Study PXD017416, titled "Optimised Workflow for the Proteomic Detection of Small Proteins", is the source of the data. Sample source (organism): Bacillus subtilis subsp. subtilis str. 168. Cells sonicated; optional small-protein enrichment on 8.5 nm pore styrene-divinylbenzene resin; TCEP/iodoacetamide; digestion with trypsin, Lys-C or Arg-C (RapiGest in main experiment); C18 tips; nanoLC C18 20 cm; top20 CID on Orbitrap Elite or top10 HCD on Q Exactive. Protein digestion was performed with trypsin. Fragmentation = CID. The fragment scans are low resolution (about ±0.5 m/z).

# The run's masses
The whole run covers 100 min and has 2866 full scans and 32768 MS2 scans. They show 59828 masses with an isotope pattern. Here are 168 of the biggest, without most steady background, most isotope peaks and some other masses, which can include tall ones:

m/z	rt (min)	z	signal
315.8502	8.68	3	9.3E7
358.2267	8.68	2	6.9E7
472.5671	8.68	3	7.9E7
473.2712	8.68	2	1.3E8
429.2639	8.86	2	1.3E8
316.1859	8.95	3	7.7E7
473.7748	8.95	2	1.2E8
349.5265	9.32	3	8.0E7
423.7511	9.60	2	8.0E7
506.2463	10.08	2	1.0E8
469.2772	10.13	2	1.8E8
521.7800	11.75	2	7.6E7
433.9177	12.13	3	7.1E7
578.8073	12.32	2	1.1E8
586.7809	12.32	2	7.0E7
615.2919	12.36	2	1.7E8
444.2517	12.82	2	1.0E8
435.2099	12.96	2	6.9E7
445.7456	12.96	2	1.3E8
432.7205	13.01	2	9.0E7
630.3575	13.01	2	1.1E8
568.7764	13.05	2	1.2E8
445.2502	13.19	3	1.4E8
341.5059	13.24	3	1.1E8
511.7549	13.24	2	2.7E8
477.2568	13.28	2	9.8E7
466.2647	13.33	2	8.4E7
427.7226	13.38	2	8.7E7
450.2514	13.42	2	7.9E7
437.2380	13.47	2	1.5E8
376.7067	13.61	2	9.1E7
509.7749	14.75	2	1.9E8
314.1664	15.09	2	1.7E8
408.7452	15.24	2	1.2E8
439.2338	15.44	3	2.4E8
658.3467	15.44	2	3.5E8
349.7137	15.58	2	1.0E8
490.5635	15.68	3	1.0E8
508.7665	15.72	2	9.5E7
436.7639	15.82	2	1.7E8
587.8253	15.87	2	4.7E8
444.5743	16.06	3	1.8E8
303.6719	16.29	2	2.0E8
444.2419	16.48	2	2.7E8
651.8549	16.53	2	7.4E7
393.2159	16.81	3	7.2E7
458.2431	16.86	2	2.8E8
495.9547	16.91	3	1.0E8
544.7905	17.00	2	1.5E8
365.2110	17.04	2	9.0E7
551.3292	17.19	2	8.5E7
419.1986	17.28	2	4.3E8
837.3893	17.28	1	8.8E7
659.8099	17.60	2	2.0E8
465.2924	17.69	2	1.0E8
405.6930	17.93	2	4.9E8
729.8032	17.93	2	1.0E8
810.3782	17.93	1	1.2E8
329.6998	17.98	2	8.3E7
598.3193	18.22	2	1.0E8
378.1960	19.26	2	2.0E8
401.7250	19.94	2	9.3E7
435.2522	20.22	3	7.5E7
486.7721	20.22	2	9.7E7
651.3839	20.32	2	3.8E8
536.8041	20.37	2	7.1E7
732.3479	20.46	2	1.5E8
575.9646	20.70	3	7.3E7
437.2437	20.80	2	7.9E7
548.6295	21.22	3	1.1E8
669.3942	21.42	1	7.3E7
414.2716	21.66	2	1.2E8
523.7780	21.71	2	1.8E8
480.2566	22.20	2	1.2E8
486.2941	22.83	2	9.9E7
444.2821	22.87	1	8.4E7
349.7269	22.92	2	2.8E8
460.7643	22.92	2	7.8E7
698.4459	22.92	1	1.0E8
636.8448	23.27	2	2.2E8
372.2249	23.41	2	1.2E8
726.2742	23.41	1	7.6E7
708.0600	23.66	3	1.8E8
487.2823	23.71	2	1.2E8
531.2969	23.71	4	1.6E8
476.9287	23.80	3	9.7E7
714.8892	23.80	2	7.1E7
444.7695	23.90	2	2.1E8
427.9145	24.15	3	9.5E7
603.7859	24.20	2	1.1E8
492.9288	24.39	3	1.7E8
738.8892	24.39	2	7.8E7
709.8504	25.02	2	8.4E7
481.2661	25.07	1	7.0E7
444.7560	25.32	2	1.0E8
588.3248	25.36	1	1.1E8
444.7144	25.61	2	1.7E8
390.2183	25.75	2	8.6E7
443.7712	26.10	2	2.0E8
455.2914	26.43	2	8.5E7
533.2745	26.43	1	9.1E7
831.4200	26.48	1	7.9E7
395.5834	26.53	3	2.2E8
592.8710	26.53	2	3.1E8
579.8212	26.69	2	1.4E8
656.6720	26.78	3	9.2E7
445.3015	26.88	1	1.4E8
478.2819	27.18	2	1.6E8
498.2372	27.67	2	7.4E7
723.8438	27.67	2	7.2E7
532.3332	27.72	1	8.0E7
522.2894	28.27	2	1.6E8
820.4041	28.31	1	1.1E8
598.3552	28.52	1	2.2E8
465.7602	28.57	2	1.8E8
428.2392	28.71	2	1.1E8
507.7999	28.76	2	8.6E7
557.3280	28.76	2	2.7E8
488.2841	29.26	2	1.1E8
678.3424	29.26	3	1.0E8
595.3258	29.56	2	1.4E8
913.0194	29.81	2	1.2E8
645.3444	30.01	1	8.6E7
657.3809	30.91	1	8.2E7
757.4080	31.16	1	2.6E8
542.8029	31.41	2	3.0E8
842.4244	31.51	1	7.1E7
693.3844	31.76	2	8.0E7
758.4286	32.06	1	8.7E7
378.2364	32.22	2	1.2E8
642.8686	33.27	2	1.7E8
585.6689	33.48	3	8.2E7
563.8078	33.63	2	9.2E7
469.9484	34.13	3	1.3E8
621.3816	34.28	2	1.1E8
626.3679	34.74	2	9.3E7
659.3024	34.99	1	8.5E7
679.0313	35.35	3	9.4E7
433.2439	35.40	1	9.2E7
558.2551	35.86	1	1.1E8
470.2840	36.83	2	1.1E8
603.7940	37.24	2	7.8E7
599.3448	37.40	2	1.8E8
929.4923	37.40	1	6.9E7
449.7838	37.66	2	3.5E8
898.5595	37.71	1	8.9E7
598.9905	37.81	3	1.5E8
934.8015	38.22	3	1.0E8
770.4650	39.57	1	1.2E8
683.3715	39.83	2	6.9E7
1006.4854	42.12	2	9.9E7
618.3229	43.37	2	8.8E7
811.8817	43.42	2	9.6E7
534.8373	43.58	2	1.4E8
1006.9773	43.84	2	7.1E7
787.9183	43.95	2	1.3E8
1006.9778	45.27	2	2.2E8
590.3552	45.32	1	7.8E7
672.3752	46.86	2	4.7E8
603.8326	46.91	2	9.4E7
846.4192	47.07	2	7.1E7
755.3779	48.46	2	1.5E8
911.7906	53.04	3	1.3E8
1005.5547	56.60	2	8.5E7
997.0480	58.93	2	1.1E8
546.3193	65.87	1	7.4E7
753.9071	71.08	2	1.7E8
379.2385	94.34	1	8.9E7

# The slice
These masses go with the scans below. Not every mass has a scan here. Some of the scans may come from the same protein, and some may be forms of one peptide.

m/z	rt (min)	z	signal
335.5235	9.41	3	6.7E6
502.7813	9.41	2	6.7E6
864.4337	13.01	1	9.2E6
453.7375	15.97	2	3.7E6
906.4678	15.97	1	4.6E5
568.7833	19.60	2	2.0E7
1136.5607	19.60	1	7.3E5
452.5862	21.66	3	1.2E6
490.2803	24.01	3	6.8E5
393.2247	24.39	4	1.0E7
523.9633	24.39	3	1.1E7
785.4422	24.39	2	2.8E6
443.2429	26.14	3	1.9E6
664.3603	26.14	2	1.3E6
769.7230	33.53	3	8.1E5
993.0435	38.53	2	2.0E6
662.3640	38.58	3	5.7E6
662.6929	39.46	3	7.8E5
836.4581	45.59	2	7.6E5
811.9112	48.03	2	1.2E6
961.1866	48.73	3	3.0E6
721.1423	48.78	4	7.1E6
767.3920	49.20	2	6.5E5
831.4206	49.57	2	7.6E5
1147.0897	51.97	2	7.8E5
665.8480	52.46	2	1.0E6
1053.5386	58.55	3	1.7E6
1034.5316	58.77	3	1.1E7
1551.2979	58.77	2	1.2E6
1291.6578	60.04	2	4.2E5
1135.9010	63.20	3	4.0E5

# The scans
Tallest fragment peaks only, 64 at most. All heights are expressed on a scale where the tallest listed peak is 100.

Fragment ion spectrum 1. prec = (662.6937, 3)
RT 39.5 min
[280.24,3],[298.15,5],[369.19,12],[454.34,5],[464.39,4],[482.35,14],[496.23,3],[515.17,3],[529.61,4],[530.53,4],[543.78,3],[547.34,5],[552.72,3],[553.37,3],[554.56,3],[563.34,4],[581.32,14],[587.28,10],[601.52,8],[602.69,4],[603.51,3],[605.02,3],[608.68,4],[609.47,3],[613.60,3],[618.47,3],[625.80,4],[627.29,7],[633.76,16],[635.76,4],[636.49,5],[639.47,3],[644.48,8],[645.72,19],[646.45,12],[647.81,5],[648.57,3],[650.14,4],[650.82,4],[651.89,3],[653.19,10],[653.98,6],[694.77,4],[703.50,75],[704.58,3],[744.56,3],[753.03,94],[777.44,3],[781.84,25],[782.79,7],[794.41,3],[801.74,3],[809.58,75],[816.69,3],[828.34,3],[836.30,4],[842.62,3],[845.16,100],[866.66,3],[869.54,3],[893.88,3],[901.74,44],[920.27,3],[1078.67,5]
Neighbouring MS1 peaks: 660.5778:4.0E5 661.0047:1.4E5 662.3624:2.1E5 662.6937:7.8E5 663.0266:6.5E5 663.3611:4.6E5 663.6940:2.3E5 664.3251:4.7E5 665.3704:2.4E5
Sequence: SPIALVNSVNPYRIEGQ(+0.98)K [0.35]; else SPIALVN(+0.98)SVNPYRIEGQK [0.30]; else SPIALVNSVN(+0.98)PYRIEGQK [0.25]
Fragment annotation, taking the likeliest candidate: 298.15 b(3), 369.19 b(4), 482.35 b(5), 563.34 b(6)-H2O, 581.32 b(6), 633.76 y(17)³⁺, 646.45 y(11)²⁺, 703.50 y(12)²⁺, 753.03 y(13)²⁺, 809.58 y(14)²⁺, 845.16 y(15)²⁺, 901.74 y(16)²⁺

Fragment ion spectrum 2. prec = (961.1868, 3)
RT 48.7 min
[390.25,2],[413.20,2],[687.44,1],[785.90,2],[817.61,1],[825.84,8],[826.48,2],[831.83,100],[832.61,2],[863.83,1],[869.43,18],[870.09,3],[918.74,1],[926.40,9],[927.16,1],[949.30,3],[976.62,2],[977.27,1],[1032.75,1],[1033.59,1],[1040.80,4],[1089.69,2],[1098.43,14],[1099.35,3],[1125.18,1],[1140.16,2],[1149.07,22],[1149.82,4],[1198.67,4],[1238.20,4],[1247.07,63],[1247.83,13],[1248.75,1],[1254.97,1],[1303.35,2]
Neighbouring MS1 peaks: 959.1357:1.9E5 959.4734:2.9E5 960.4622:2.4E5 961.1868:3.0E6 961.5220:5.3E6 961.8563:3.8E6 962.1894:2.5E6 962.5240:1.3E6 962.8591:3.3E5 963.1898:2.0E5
Sequence: EFLPVTDQTPALTLHEGNTPLIHLPK [0.99]
Fragment annotation: 785.90 y(14)²⁺, 825.84 y(23)-H2O³⁺ or y(23)-NH3³⁺, 831.83 y(23)³⁺, 869.43 y(24)³⁺, 926.40 y(17)²⁺, 1040.80 y(19)²⁺, 1089.69 y(10), 1098.43 y(20)²⁺, 1149.07 y(21)²⁺, 1247.07 y(23)²⁺

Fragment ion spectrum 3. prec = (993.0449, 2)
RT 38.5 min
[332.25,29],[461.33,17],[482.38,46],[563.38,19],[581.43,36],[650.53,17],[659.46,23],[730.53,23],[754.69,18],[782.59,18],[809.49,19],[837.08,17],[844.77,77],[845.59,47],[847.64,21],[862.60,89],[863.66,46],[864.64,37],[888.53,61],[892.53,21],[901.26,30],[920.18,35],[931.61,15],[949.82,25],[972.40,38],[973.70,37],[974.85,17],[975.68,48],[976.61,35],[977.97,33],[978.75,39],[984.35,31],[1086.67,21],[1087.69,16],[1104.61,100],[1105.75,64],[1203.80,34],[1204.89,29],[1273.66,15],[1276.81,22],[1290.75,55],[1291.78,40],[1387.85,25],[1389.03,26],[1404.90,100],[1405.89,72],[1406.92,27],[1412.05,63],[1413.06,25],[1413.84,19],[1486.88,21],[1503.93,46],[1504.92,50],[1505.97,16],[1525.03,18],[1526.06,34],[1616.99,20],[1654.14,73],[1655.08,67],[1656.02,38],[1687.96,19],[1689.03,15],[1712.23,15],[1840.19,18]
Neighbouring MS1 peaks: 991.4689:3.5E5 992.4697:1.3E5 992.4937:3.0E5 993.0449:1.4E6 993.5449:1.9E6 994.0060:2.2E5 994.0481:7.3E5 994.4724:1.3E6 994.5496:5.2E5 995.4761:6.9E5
Sequence: SPIALVNSVNPYRIEGQK [0.99]
Fragment annotation: 332.25 y(3), 461.33 y(4), 482.38 b(5), 563.38 b(6)-H2O, 581.43 b(6), 730.53 y(6), 782.59 b(8), 844.77 y(15)²⁺, 901.26 y(16)²⁺, 920.18 b(17)²⁺, 949.82 y(17)²⁺, 984.35 p-H2O²⁺, 1086.67 y(9)-H2O, 1087.69 y(9)-H2O+i, 1104.61 y(9), 1105.75 y(9)+i, 1203.80 y(10), 1204.89 y(10)+i, 1273.66 y(11)-NH3, 1290.75 y(11), 1291.78 y(11)+i, 1387.85 y(12)-NH3, 1389.03 y(12)-NH3+i, 1404.90 y(12), 1405.89 y(12)+i, 1412.05 b(13), 1413.06 b(13)+i, 1486.88 y(13)-NH3, 1503.93 y(13), 1504.92 y(13)+i, 1525.03 b(14), 1616.99 y(14), 1654.14 b(15), 1655.08 b(15)+i, 1687.96 y(15), 1689.03 y(15)+i

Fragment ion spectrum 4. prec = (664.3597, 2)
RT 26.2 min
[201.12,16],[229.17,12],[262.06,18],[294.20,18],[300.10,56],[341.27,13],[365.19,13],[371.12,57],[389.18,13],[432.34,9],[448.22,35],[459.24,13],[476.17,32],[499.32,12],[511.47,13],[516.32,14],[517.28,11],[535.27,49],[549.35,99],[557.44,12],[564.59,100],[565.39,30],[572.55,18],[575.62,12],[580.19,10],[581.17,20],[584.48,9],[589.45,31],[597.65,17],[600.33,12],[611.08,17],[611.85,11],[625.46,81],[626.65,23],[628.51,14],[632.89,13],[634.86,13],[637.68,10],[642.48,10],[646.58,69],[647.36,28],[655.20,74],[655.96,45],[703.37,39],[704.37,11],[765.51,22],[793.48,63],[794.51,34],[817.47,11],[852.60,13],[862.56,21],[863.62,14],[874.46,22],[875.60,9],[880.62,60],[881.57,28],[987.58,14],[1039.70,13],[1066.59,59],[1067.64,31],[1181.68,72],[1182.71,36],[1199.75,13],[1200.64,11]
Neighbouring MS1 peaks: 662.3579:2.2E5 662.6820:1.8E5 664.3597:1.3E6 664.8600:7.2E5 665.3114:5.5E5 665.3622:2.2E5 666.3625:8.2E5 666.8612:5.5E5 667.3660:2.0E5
Sequence: AIRIGNPASWDK [0.99]
Fragment annotation: 262.06 y(2), 341.27 b(3), 448.22 y(3), 511.47 b(5), 535.27 y(4), 572.55 y(10)²⁺, 625.46 b(6), 626.65 b(6)+i, 655.20 p-H2O²⁺, 703.37 y(6), 704.37 y(6)+i, 765.51 a(8), 793.48 b(8), 794.51 b(8)+i, 817.47 y(7), 862.56 b(9)-H2O, 863.62 b(9)-H2O+i, 874.46 y(8), 875.60 y(8)+i, 880.62 b(9), 881.57 b(9)+i, 987.58 y(9), 1066.59 b(10), 1067.64 b(10)+i, 1181.68 b(11), 1182.71 b(11)+i

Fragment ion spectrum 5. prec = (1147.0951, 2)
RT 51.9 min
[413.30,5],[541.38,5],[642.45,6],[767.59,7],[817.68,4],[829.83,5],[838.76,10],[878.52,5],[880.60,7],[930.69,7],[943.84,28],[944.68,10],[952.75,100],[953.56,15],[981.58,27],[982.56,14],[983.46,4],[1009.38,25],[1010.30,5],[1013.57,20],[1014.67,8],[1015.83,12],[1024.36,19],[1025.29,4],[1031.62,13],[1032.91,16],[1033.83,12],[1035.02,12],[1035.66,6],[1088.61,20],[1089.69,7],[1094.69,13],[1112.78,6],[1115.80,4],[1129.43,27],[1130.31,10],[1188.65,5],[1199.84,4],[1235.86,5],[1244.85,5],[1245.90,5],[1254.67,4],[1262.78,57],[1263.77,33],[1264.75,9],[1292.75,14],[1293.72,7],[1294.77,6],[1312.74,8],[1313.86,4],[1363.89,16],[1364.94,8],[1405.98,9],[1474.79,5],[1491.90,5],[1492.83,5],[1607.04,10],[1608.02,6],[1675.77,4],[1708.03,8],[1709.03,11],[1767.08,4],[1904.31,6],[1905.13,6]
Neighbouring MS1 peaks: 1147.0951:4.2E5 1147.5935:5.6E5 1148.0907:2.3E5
Sequence: EFLPVTDQTPALTLHEGNTPL [0.99]
Fragment annotation: 767.59 y(7), 880.60 y(8), 930.69 b(8), 952.75 y(18)²⁺, 981.58 y(9), 982.56 y(9)+i, 1009.38 y(19)²⁺, 1013.57 b(9)-H2O, 1031.62 b(9), 1094.69 y(10), 1199.84 b(11), 1244.85 y(12)-H2O, 1262.78 y(12), 1263.77 y(12)+i, 1312.74 b(12), 1313.86 b(12)+i, 1363.89 y(13), 1364.94 y(13)+i, 1474.79 y(14)-NH3, 1491.90 y(14), 1492.83 y(14)+i, 1607.04 y(15), 1608.02 y(15)+i, 1708.03 y(16)

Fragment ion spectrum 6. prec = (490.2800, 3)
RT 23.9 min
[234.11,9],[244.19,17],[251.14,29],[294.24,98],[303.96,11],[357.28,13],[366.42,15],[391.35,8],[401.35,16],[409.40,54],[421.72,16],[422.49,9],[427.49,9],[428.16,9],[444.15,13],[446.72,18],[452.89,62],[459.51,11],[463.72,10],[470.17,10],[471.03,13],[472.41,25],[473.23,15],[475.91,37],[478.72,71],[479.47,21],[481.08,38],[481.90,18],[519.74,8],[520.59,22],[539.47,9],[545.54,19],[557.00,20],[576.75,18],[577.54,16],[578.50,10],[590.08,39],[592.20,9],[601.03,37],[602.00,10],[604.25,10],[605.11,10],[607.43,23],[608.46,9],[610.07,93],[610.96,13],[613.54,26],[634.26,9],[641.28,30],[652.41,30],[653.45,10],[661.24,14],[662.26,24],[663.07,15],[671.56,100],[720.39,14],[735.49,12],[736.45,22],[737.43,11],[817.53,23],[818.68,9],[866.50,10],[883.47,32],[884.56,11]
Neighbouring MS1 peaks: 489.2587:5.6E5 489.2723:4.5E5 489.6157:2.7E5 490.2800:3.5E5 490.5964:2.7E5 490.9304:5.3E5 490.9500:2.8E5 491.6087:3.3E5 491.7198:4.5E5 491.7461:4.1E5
Sequence: LHEGNTPLIHLPK [0.99]
Fragment annotation: 244.19 y(2), 251.14 b(2), 357.28 y(3), 409.40 y(7)²⁺, 452.89 y(12)³⁺, 545.54 y(10)²⁺, 557.00 b(10)²⁺, 607.43 y(5), 608.46 y(5)+i, 610.07 y(11)²⁺, 613.54 b(11)²⁺, 652.41 b(6), 653.45 b(6)+i, 720.39 y(6), 817.53 y(7), 818.68 y(7)+i

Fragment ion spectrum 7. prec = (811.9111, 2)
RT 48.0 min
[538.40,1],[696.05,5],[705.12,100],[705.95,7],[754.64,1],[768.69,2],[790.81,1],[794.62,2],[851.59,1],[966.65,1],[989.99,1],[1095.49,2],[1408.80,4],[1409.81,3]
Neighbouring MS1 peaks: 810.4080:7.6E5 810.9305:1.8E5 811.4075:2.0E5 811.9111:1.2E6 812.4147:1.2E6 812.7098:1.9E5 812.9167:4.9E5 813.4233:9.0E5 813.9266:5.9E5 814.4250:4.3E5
Sequence: TLPTDEDSILEYVK [0.90]
Fragment annotation: 538.40 y(4), 696.05 y(12)-H2O²⁺, 705.12 y(12)²⁺, 851.59 y(7), 966.65 y(8), 1408.80 y(12), 1409.81 y(12)+i

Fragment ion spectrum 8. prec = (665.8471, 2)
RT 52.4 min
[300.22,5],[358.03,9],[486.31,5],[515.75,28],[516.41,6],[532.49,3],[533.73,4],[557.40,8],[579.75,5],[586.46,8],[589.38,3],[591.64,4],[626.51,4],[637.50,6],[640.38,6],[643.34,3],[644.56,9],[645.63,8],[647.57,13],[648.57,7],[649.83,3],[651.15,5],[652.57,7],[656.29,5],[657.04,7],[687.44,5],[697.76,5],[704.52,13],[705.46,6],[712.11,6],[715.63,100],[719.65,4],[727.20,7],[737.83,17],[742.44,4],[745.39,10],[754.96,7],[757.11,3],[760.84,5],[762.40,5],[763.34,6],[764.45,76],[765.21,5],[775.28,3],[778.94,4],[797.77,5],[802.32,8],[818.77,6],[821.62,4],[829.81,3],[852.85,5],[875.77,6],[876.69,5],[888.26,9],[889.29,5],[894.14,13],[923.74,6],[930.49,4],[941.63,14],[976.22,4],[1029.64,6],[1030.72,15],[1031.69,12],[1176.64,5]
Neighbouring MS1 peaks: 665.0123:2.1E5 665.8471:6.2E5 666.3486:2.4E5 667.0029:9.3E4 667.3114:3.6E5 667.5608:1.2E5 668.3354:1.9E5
Relative to scan 5, this peptide measures about 962.50 Da lighter. Shared peaks include that scan's b(8). Shifted by that mass: scan 5's y(12) to 300.22 (y(3) here), y(15) to 644.56 (y(6) here), y(16) to 745.39 (y(7) here).
Sequence: EFLPVTDQTPAL [0.75]
Fragment annotation: 300.22 y(3), 586.46 b(5), 626.51 y(6)-H2O, 644.56 y(6), 687.44 b(6), 745.39 y(7), 923.74 y(9)-H2O, 930.49 b(8), 941.63 y(9)

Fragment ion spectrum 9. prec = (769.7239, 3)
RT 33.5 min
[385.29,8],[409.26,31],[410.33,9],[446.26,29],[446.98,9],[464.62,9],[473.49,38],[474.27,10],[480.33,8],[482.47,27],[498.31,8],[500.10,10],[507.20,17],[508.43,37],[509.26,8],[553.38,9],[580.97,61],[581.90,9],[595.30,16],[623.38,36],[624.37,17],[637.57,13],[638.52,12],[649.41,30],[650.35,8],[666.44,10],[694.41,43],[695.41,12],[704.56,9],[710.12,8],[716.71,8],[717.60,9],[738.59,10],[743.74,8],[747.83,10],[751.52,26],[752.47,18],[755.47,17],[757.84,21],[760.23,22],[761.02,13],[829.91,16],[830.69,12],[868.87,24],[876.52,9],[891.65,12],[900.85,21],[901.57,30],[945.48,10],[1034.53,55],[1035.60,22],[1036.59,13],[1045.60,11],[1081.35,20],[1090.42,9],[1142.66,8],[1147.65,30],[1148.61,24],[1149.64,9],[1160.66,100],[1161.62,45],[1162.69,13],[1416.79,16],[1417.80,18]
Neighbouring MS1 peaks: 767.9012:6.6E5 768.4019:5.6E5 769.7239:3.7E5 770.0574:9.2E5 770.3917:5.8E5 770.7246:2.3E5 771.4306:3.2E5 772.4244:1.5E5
Sequence: RFETDLNSAIPGDIRDTSTAK [0.90]
Fragment annotation: 446.26 y(8)²⁺, 482.47 b(8)²⁺, 507.20 y(5), 580.97 y(11)²⁺, 637.57 y(12)²⁺, 649.41 b(5), 650.35 b(5)+i, 716.71 y(14)²⁺, 829.91 y(16)²⁺, 876.52 b(7), 891.65 y(8), 945.48 b(8)-H2O, 1034.53 b(9), 1035.60 b(9)+i, 1045.60 b(19)²⁺ or y(10)-H2O, 1081.35 b(20)²⁺, 1147.65 b(10), 1148.61 b(10)+i, 1160.66 y(11), 1161.62 y(11)+i, 1416.79 b(13), 1417.80 b(13)+i

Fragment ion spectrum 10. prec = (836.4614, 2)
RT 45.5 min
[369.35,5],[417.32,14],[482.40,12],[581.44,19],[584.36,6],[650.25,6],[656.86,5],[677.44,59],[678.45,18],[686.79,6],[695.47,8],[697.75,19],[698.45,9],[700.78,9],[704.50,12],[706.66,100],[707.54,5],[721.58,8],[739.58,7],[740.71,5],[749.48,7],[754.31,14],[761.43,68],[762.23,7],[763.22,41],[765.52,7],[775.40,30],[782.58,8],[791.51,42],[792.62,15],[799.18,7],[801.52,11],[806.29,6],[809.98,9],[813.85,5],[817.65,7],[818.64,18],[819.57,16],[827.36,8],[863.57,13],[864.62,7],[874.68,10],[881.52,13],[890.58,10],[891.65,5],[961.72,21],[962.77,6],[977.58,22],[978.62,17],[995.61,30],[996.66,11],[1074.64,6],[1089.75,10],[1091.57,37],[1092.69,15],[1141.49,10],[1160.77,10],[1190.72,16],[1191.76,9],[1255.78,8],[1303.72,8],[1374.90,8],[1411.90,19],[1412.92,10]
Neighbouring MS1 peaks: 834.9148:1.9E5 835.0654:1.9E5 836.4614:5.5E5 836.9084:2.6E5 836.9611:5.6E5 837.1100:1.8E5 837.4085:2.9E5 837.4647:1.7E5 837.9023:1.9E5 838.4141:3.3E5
Compared with scan 3, the neutral mass is about 313.17 Da lighter. The peaks in common include that scan's b(5), b(6), b(8) and b(13). Shifted by that mass, divided by the ion's charge: scan 3's b(17)²⁺ to 763.22 (b(14)²⁺ here), y(6) to 417.32 (y(3) here), y(9) to 791.51 (y(6) here), y(10) to 890.58 (y(7) here), y(11) to 977.58 (y(8) here).
Sequence: SPIALVNSVNPYRIE [0.99]
Fragment annotation: 369.35 b(4), 417.32 y(3), 482.40 b(5), 581.44 b(6), 677.44 y(5), 695.47 b(7), 706.66 b(13)²⁺, 763.22 b(14)²⁺, 765.52 b(8)-NH3, 782.58 b(8), 791.51 y(6), 792.62 y(6)+i, 863.57 b(9)-H2O, 881.52 b(9), 890.58 y(7), 891.65 y(7)+i, 977.58 y(8), 995.61 b(10), 996.66 b(10)+i, 1091.57 y(9), 1092.69 b(11), 1190.72 y(10), 1191.76 y(10)+i, 1255.78 b(12), 1303.72 y(11), 1374.90 y(12), 1411.90 b(13), 1412.92 b(13)+i

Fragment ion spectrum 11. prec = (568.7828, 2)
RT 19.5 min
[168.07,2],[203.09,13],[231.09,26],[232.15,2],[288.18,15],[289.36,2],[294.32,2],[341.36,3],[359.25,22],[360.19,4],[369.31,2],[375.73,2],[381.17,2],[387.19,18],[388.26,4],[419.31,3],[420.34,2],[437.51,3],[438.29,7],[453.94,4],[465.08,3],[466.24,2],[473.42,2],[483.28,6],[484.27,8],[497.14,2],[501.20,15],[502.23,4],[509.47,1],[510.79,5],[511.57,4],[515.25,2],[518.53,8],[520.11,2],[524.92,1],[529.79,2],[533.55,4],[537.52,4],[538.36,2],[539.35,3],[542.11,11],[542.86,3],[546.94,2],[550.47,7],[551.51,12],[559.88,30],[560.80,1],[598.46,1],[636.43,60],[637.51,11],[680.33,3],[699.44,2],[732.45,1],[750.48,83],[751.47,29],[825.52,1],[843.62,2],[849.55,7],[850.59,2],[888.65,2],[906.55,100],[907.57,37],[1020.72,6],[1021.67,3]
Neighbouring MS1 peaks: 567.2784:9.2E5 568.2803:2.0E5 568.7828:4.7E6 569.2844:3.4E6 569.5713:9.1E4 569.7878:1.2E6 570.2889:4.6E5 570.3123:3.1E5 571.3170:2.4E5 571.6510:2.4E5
Sequence: TEGVNPTGSFK [0.99]
Fragment annotation: 203.09 a(2), 231.09 b(2), 288.18 b(3), 294.32 y(2), 359.25 a(4), 369.31 b(4)-H2O, 375.73 y(7)²⁺, 387.19 b(4), 388.26 b(4)+i, 438.29 y(4), 453.94 y(9)²⁺, 483.28 b(5)-H2O, 484.27 b(5)-NH3, 501.20 b(5), 502.23 b(5)+i, 539.35 y(5), 559.88 p-H2O²⁺, 636.43 y(6), 637.51 y(6)+i, 699.44 b(7), 732.45 y(7)-H2O, 750.48 y(7), 751.47 y(7)+i, 849.55 y(8), 850.59 y(8)+i, 906.55 y(9), 907.57 y(9)+i

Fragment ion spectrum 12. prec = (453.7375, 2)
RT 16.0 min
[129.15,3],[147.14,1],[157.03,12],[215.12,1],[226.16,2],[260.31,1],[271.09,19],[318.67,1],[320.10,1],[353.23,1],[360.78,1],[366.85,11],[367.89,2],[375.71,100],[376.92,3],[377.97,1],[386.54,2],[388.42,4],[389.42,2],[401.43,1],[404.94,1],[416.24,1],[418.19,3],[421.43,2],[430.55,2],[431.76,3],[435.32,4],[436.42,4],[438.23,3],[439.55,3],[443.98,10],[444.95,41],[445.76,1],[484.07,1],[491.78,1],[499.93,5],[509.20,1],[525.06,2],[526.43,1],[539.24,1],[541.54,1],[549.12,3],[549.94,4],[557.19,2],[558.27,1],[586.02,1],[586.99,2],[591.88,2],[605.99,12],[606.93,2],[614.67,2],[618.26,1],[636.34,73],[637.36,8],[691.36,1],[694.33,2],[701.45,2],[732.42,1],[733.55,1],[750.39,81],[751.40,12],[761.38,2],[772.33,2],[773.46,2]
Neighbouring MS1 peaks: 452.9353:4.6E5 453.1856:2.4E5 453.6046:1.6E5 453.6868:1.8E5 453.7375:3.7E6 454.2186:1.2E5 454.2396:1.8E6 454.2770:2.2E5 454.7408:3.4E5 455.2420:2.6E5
Relative to scan 11, the neutral mass is about 230.09 Da lighter. The peaks in common include scan 11's y(4), y(6), y(7) and y(7)²⁺. Shifted by that mass: that scan's b(4) to 157.03 (b(2) here), b(5) to 271.09 (b(3) here).
Sequence: GVNPTGSFK [0.99]
Fragment annotation: 157.03 b(2), 271.09 b(3), 366.85 y(7)-H2O²⁺, 375.71 y(7)²⁺, 438.23 y(4), 444.95 p-H2O²⁺, 636.34 y(6), 637.36 y(6)+i, 750.39 y(7), 751.40 y(7)+i

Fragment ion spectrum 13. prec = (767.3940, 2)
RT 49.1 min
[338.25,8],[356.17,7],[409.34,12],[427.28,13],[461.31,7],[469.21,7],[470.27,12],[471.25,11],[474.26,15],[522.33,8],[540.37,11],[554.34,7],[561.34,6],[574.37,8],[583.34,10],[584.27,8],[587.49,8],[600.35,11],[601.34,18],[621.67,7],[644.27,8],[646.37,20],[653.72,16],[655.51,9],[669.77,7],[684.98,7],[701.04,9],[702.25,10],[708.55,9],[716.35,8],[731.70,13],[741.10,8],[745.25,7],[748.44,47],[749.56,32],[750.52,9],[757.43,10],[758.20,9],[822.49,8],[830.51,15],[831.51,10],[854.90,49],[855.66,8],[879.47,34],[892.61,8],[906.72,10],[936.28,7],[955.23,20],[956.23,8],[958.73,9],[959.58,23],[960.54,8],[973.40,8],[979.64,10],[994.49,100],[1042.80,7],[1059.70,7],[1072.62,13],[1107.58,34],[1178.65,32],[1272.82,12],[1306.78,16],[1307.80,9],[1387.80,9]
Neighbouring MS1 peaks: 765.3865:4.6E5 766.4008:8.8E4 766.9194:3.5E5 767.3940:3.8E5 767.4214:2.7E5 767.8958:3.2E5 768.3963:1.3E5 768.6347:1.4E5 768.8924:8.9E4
Sequence: EIIAIDGNFDDALK [0.99]
Fragment annotation: 338.25 b(3)-H2O, 356.17 b(3), 409.34 b(4)-H2O, 427.28 b(4), 522.33 b(5)-H2O, 540.37 b(5), 554.34 y(10)²⁺, 561.34 y(5), 646.37 y(12)²⁺, 655.51 b(6), 822.49 y(7), 879.47 y(8), 973.40 b(9), 994.49 y(9), 1107.58 y(10), 1178.65 y(11), 1387.80 b(13)

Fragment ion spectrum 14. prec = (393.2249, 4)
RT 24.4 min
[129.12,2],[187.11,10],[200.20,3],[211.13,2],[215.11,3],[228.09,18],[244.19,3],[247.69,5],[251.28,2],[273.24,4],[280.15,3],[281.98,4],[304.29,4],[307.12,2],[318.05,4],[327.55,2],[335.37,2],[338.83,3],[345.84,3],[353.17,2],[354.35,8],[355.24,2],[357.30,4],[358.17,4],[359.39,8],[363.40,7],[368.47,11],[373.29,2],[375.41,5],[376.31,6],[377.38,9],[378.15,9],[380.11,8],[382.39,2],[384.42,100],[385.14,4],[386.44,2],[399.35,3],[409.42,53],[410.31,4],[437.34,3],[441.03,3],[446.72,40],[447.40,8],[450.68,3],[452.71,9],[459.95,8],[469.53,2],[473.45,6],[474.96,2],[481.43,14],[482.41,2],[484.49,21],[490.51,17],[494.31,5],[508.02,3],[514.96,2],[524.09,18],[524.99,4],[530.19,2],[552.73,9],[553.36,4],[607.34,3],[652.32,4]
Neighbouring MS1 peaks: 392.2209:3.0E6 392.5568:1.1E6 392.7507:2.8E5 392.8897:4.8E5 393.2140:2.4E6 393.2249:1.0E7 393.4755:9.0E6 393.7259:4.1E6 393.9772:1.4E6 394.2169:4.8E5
Relative to scan 6, the neutral mass is about 101.05 Da heavier. Shared peaks include scan 6's y(2), y(3), y(7)²⁺ and y(12)³⁺.
Sequence: TLHEGNTPLIHLPK [0.99]
Fragment annotation: 187.11 a(2), 215.11 b(2), 244.19 y(2), 357.30 y(3), 368.47 b(7)-H2O²⁺, 377.38 b(7)²⁺, 409.42 y(7)²⁺, 446.72 y(12)-H2O³⁺, 452.71 y(12)³⁺, 481.43 b(4), 490.51 y(13)³⁺, 494.31 y(4), 652.32 b(6)

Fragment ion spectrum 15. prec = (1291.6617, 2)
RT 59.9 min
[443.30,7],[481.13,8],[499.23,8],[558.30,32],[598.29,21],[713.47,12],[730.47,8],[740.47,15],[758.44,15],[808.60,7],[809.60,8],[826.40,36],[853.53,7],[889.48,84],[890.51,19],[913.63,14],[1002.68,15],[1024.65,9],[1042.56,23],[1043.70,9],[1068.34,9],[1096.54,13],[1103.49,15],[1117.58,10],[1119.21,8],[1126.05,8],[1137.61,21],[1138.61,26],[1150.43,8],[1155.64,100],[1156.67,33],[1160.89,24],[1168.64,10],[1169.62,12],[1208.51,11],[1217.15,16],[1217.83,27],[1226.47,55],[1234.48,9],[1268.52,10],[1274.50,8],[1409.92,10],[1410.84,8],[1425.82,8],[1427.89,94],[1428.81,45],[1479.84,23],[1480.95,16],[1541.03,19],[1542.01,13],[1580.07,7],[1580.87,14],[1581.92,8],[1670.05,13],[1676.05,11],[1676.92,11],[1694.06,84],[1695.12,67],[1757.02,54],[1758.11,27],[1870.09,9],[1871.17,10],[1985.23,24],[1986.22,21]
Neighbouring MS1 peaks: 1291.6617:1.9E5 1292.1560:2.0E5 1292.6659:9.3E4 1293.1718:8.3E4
Sequence: DPNTAVDISEIKPVTLPTDEDSIL [0.98]
Fragment annotation: 481.13 b(5)-H2O, 499.23 b(5), 598.29 b(6), 713.47 b(7), 740.47 b(14)²⁺, 808.60 b(8)-H2O, 809.60 b(8)-NH3, 826.40 b(8), 889.48 y(8), 890.51 y(8)+i, 913.63 b(9), 1002.68 y(9), 1024.65 b(10)-H2O, 1042.56 b(10), 1043.70 b(10)+i, 1103.49 y(10), 1126.05 b(21)²⁺, 1137.61 b(11)-H2O, 1138.61 b(11)-NH3, 1155.64 b(11), 1156.67 b(11)+i, 1169.62 b(22)²⁺, 1226.47 b(23)²⁺, 1234.48 y(23)²⁺, 1409.92 y(13)-H2O, 1427.89 y(13), 1428.81 y(13)+i, 1479.84 b(14), 1480.95 b(14)+i, 1541.03 y(14), 1542.01 y(14)+i, 1580.87 b(15), 1581.92 b(15)+i, 1670.05 y(15), 1676.05 b(16)-H2O, 1694.06 b(16), 1695.12 b(16)+i, 1757.02 y(16), 1758.11 y(16)+i, 1870.09 y(17), 1871.17 y(17)+i, 1985.23 y(18), 1986.22 y(18)+i

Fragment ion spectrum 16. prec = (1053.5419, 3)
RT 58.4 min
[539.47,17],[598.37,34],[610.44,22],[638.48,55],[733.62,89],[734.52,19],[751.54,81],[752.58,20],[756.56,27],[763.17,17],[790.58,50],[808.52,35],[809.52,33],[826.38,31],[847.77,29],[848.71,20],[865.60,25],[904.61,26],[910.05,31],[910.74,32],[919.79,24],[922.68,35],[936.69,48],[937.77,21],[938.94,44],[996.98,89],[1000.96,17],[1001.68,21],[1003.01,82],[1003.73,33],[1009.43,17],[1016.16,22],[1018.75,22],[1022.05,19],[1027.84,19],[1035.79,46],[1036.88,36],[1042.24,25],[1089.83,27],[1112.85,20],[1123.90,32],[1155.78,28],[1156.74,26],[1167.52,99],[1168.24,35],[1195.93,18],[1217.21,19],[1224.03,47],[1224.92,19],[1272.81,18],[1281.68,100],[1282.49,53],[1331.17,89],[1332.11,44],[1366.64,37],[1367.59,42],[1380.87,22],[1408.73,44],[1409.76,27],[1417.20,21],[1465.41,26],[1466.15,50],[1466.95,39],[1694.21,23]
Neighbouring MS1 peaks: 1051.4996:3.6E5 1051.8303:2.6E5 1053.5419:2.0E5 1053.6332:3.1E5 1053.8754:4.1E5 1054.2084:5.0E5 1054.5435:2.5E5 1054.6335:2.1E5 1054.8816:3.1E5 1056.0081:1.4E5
Sequence: DPNTAVDISEIKPVTLPTDEDSILE(+57.02)YVK [0.35]; else DPNTAVDISEIKPVTLPTDE(+57.02)DSILEYVK [0.10]; else DPNTAVDISEIKPVTLPTDED(+57.02)SILEYVK [0.10]; else DPNTAVDISEIKPVTLPTD(+57.02)EDSILEYVK [0.10]
Fragment annotation, taking the likeliest candidate: 598.37 b(6), 733.62 y(12)²⁺, 826.38 b(8), 847.77 b(16)²⁺, 938.94 y(16)²⁺, 1003.01 y(17)²⁺, 1042.24 b(10), 1123.90 y(19)²⁺, 1155.78 b(11), 1167.52 y(20)²⁺, 1217.21 b(23)-H2O²⁺, 1224.03 y(21)²⁺, 1331.17 y(23)²⁺, 1366.64 y(24)²⁺ or b(25)-H2O²⁺, 1380.87 b(13), 1417.20 y(25)²⁺

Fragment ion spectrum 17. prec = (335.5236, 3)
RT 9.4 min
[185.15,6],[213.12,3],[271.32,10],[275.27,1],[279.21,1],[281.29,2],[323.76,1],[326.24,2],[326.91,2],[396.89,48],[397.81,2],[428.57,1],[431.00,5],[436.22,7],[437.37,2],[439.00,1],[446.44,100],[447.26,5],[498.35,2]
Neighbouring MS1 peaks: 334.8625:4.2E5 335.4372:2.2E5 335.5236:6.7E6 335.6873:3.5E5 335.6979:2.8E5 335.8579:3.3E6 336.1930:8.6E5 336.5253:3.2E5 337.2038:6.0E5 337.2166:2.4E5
Sequence: IVRSIC(+57.02)EK [0.99]
Fragment annotation: 213.12 b(2), 396.89 y(6)²⁺, 436.22 y(3), 437.37 y(3)+i, 446.44 y(7)²⁺

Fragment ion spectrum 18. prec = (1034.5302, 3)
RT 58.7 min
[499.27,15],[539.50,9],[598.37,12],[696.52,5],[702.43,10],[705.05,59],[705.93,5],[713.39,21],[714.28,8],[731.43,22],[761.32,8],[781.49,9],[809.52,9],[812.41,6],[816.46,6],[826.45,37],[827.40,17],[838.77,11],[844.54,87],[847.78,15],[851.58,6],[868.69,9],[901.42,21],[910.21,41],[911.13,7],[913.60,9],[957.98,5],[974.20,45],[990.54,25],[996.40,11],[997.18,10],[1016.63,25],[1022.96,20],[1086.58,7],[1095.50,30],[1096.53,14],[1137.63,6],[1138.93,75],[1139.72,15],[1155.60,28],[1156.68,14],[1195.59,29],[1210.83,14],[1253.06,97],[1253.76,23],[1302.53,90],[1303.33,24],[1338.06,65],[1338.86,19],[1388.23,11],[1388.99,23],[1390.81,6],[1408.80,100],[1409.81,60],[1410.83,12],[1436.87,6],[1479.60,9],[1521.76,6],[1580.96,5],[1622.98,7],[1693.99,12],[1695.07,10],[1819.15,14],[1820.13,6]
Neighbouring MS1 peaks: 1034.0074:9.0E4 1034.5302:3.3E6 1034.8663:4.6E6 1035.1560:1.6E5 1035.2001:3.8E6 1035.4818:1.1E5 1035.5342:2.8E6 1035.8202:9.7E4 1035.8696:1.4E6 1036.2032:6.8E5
Relative to scan 15, the neutral mass is about 519.26 Da heavier. Recurring here: that scan's b(5), b(6), b(7), b(8), b(9), b(11), b(15) and b(16). Moved by the same mass: scan 15's y(8) to 1408.80 (y(12) here), y(9) to 1521.76 (y(13) here), y(10) to 1622.98 (y(14) here).
Sequence: DPNTAVDISEIKPVTLPTDEDSILEYVK [0.99]
Fragment annotation: 499.27 b(5), 598.37 b(6), 705.05 y(12)²⁺, 713.39 b(7), 714.28 b(7)+i, 731.43 b(14)-H2O²⁺, 826.45 b(8), 827.40 b(8)+i, 847.78 b(16)²⁺, 851.58 y(7), 868.69 y(23)³⁺, 910.21 y(16)²⁺, 913.60 b(9), 974.20 y(17)²⁺, 996.40 y(27)³⁺, 1095.50 y(9) or y(19)²⁺, 1137.63 b(11)-H2O, 1138.93 y(20)²⁺, 1155.60 b(11), 1156.68 b(11)+i, 1195.59 y(21)²⁺, 1210.83 y(10), 1253.06 y(22)²⁺, 1302.53 y(23)²⁺, 1338.06 y(24)²⁺, 1388.23 y(25)²⁺, 1390.81 y(12)-H2O, 1408.80 y(12), 1409.81 y(12)+i, 1521.76 y(13), 1580.96 b(15), 1622.98 y(14), 1693.99 b(16), 1695.07 b(16)+i

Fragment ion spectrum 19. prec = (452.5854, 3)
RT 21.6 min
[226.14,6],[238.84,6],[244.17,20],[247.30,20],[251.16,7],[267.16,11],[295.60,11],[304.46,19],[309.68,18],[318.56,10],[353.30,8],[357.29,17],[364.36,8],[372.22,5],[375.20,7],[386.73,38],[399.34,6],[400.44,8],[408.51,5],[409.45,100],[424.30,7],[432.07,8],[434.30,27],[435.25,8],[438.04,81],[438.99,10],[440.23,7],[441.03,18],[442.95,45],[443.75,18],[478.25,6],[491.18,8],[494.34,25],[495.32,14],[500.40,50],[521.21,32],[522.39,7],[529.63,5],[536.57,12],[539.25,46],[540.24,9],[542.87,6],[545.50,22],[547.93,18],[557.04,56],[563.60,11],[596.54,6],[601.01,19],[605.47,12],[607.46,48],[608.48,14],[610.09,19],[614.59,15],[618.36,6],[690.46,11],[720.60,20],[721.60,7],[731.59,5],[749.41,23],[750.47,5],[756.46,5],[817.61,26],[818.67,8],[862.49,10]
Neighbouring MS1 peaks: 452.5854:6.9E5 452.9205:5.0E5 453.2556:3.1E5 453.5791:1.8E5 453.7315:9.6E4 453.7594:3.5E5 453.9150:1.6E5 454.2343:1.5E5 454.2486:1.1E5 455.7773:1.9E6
Compared with scan 6, the neutral mass is about 113.08 Da lighter. Shared peaks include scan 6's y(2), y(3), y(5), y(6), y(7), y(7)²⁺, y(10)²⁺ and y(11)²⁺. Moved by the same mass, divided by the ion's charge: that scan's b(6) to 539.25 (b(5) here), b(10)²⁺ to 500.40 (b(9)²⁺ here), b(11)²⁺ to 557.04 (b(10)²⁺ here).
Sequence: HEGNTPLIHLPK [0.99]
Fragment annotation: 226.14 y(2)-H2O, 244.17 y(2), 267.16 b(2), 304.46 y(5)²⁺, 309.68 b(6)-H2O²⁺, 318.56 b(6)²⁺, 357.29 y(3), 375.20 b(7)²⁺, 409.45 y(7)²⁺, 494.34 y(4), 500.40 b(9)²⁺, 521.21 b(5)-H2O, 522.39 b(5)-H2O+i, 539.25 b(5), 540.24 b(5)+i, 545.50 y(10)²⁺, 547.93 b(10)-H2O²⁺, 557.04 b(10)²⁺, 601.01 y(11)-H2O²⁺, 605.47 b(11)²⁺, 607.46 y(5), 608.48 y(5)+i, 610.09 y(11)²⁺, 618.36 b(6)-H2O, 720.60 y(6), 721.60 y(6)+i, 749.41 b(7), 750.47 b(7)+i, 817.61 y(7), 818.67 y(7)+i, 862.49 b(8)

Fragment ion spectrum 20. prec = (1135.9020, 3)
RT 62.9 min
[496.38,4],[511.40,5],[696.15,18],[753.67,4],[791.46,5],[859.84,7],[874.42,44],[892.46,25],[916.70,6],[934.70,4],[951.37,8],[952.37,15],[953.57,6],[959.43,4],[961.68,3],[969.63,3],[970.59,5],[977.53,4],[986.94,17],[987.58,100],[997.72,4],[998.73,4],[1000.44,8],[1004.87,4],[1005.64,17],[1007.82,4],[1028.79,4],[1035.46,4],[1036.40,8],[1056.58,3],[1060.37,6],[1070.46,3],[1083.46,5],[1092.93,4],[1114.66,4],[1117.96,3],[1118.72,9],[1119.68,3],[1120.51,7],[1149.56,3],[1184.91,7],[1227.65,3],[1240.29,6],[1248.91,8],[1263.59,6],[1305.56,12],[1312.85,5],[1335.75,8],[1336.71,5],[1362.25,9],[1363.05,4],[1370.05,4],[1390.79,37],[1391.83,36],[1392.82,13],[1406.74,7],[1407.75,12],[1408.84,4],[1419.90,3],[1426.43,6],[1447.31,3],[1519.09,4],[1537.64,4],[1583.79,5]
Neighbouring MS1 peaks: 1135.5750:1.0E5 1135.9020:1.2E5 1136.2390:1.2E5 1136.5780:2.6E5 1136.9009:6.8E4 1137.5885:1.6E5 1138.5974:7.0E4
Sequence: TAAFEVC(+57.02)EQLGEAPDVLAIPVGNAGNITAYWK as its M+1 isotope [0.75]
Fragment annotation: 496.38 y(3), 696.15 y(13)²⁺, 951.37 b(18)²⁺ or y(18)²⁺, 952.37 y(8), 953.57 y(8)+i, 1000.44 y(19)²⁺, 1005.64 y(9)-H2O, 1036.40 b(9), 1056.58 b(20)²⁺, 1149.56 b(10), 1305.56 y(25)-NH3²⁺, 1312.85 b(26)²⁺, 1335.75 b(12), 1336.71 b(12)+i, 1390.79 y(13), 1391.83 y(13)+i, 1406.74 b(13), 1419.90 b(28)²⁺

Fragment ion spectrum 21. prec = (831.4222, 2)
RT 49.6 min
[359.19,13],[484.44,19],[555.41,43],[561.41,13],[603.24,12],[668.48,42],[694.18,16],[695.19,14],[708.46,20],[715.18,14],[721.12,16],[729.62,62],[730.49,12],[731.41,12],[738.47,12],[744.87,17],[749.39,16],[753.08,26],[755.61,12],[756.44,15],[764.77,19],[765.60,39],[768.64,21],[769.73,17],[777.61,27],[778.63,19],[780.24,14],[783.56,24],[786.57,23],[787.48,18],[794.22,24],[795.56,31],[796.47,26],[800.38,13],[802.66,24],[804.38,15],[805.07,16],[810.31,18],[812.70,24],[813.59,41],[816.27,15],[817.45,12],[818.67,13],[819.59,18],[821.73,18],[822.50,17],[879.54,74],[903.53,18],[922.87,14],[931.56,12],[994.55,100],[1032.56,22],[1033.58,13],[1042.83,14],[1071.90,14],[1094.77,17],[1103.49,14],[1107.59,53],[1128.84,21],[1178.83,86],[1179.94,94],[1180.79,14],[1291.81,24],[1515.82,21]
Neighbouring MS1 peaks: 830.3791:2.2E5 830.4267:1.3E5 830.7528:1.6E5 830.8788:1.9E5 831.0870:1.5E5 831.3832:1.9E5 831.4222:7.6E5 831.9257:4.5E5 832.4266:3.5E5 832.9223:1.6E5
Relative to scan 13, the neutral mass is about 128.06 Da heavier. The peaks in common include that scan's y(5), y(8), y(9), y(10) and y(11). Moved by the same mass: scan 13's b(3) to 484.44 (b(5) here), b(4) to 555.41 (b(6) here), b(5) to 668.48 (b(7) here), b(6) to 783.56 (b(8) here), b(13) to 1515.82 (b(15) here).
Sequence: GAEIIAIDGNFDDALK [0.99]
Fragment annotation: 484.44 b(5), 555.41 b(6), 561.41 y(5), 668.48 b(7), 708.46 y(6), 765.60 b(8)-H2O, 783.56 b(8), 879.54 y(8), 994.55 y(9), 1107.59 y(10), 1178.83 y(11), 1291.81 y(12), 1515.82 b(15)

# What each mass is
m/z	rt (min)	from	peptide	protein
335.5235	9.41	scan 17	IVRSIC(+57.02)EK	thrC
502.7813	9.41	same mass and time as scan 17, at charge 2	IVRSIC(+57.02)EK	thrC
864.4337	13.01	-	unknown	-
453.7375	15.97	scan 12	GVNPTGSFK	thrC
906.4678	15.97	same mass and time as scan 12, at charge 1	GVNPTGSFK	thrC
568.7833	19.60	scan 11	TEGVNPTGSFK	thrC
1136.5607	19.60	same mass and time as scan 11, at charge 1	TEGVNPTGSFK	thrC
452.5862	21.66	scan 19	HEGNTPLIHLPK	thrC
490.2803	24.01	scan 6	LHEGNTPLIHLPK	thrC
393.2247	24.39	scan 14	TLHEGNTPLIHLPK	thrC
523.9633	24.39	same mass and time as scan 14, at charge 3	TLHEGNTPLIHLPK	thrC
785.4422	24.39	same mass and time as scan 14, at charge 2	TLHEGNTPLIHLPK	thrC
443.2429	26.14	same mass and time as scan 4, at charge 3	AIRIGNPASWDK	thrC
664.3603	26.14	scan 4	AIRIGNPASWDK	thrC
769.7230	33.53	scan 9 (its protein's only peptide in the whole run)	RFETDLNSAIPGDIRDTSTAK	penP (rests on one peptide)
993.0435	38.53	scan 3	SPIALVNSVNPYRIEGQK	thrC
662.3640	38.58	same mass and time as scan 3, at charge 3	SPIALVNSVNPYRIEGQK	thrC
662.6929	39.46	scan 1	SPIALVNSVNPYRIEGQ(+0.98)K (site uncertain)	thrC
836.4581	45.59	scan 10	SPIALVNSVNPYRIE	thrC
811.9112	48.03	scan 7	TLPTDEDSILEYVK	thrC
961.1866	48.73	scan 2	EFLPVTDQTPALTLHEGNTPLIHLPK	thrC
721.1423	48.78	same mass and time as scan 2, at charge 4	EFLPVTDQTPALTLHEGNTPLIHLPK	thrC
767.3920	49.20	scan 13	EIIAIDGNFDDALK	thrC
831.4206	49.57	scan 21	GAEIIAIDGNFDDALK	thrC
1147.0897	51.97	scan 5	EFLPVTDQTPALTLHEGNTPL	thrC
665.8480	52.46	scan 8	EFLPVTDQTPAL (uncertain)	thrC, if the peptide is right
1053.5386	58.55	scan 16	DPNTAVDISEIKPVTLPTDEDSILE(+57.02)YVK (only a guess)	thrC, if the peptide is right
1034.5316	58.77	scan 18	DPNTAVDISEIKPVTLPTDEDSILEYVK	thrC
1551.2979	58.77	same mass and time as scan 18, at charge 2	DPNTAVDISEIKPVTLPTDEDSILEYVK	thrC
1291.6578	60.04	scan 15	DPNTAVDISEIKPVTLPTDEDSIL	thrC
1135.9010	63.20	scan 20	TAAFEVC(+57.02)EQLGEAPDVLAIPVGNAGNITAYWK as its M+1 isotope (uncertain)	thrC, if the peptide is right

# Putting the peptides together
- Scans 1, 2, 3, 4, 5, 6, 7, 10, 11, 12, 13, 14, 15, 17, 18, 19 and 21: 16 peptides of Threonine synthase (thrC, P04990). These scans cover residues 11-36, 49-59, 122-163, 237-248 and 320-347 of its 352 residues. Scans 8, 16 and 20 may belong here too.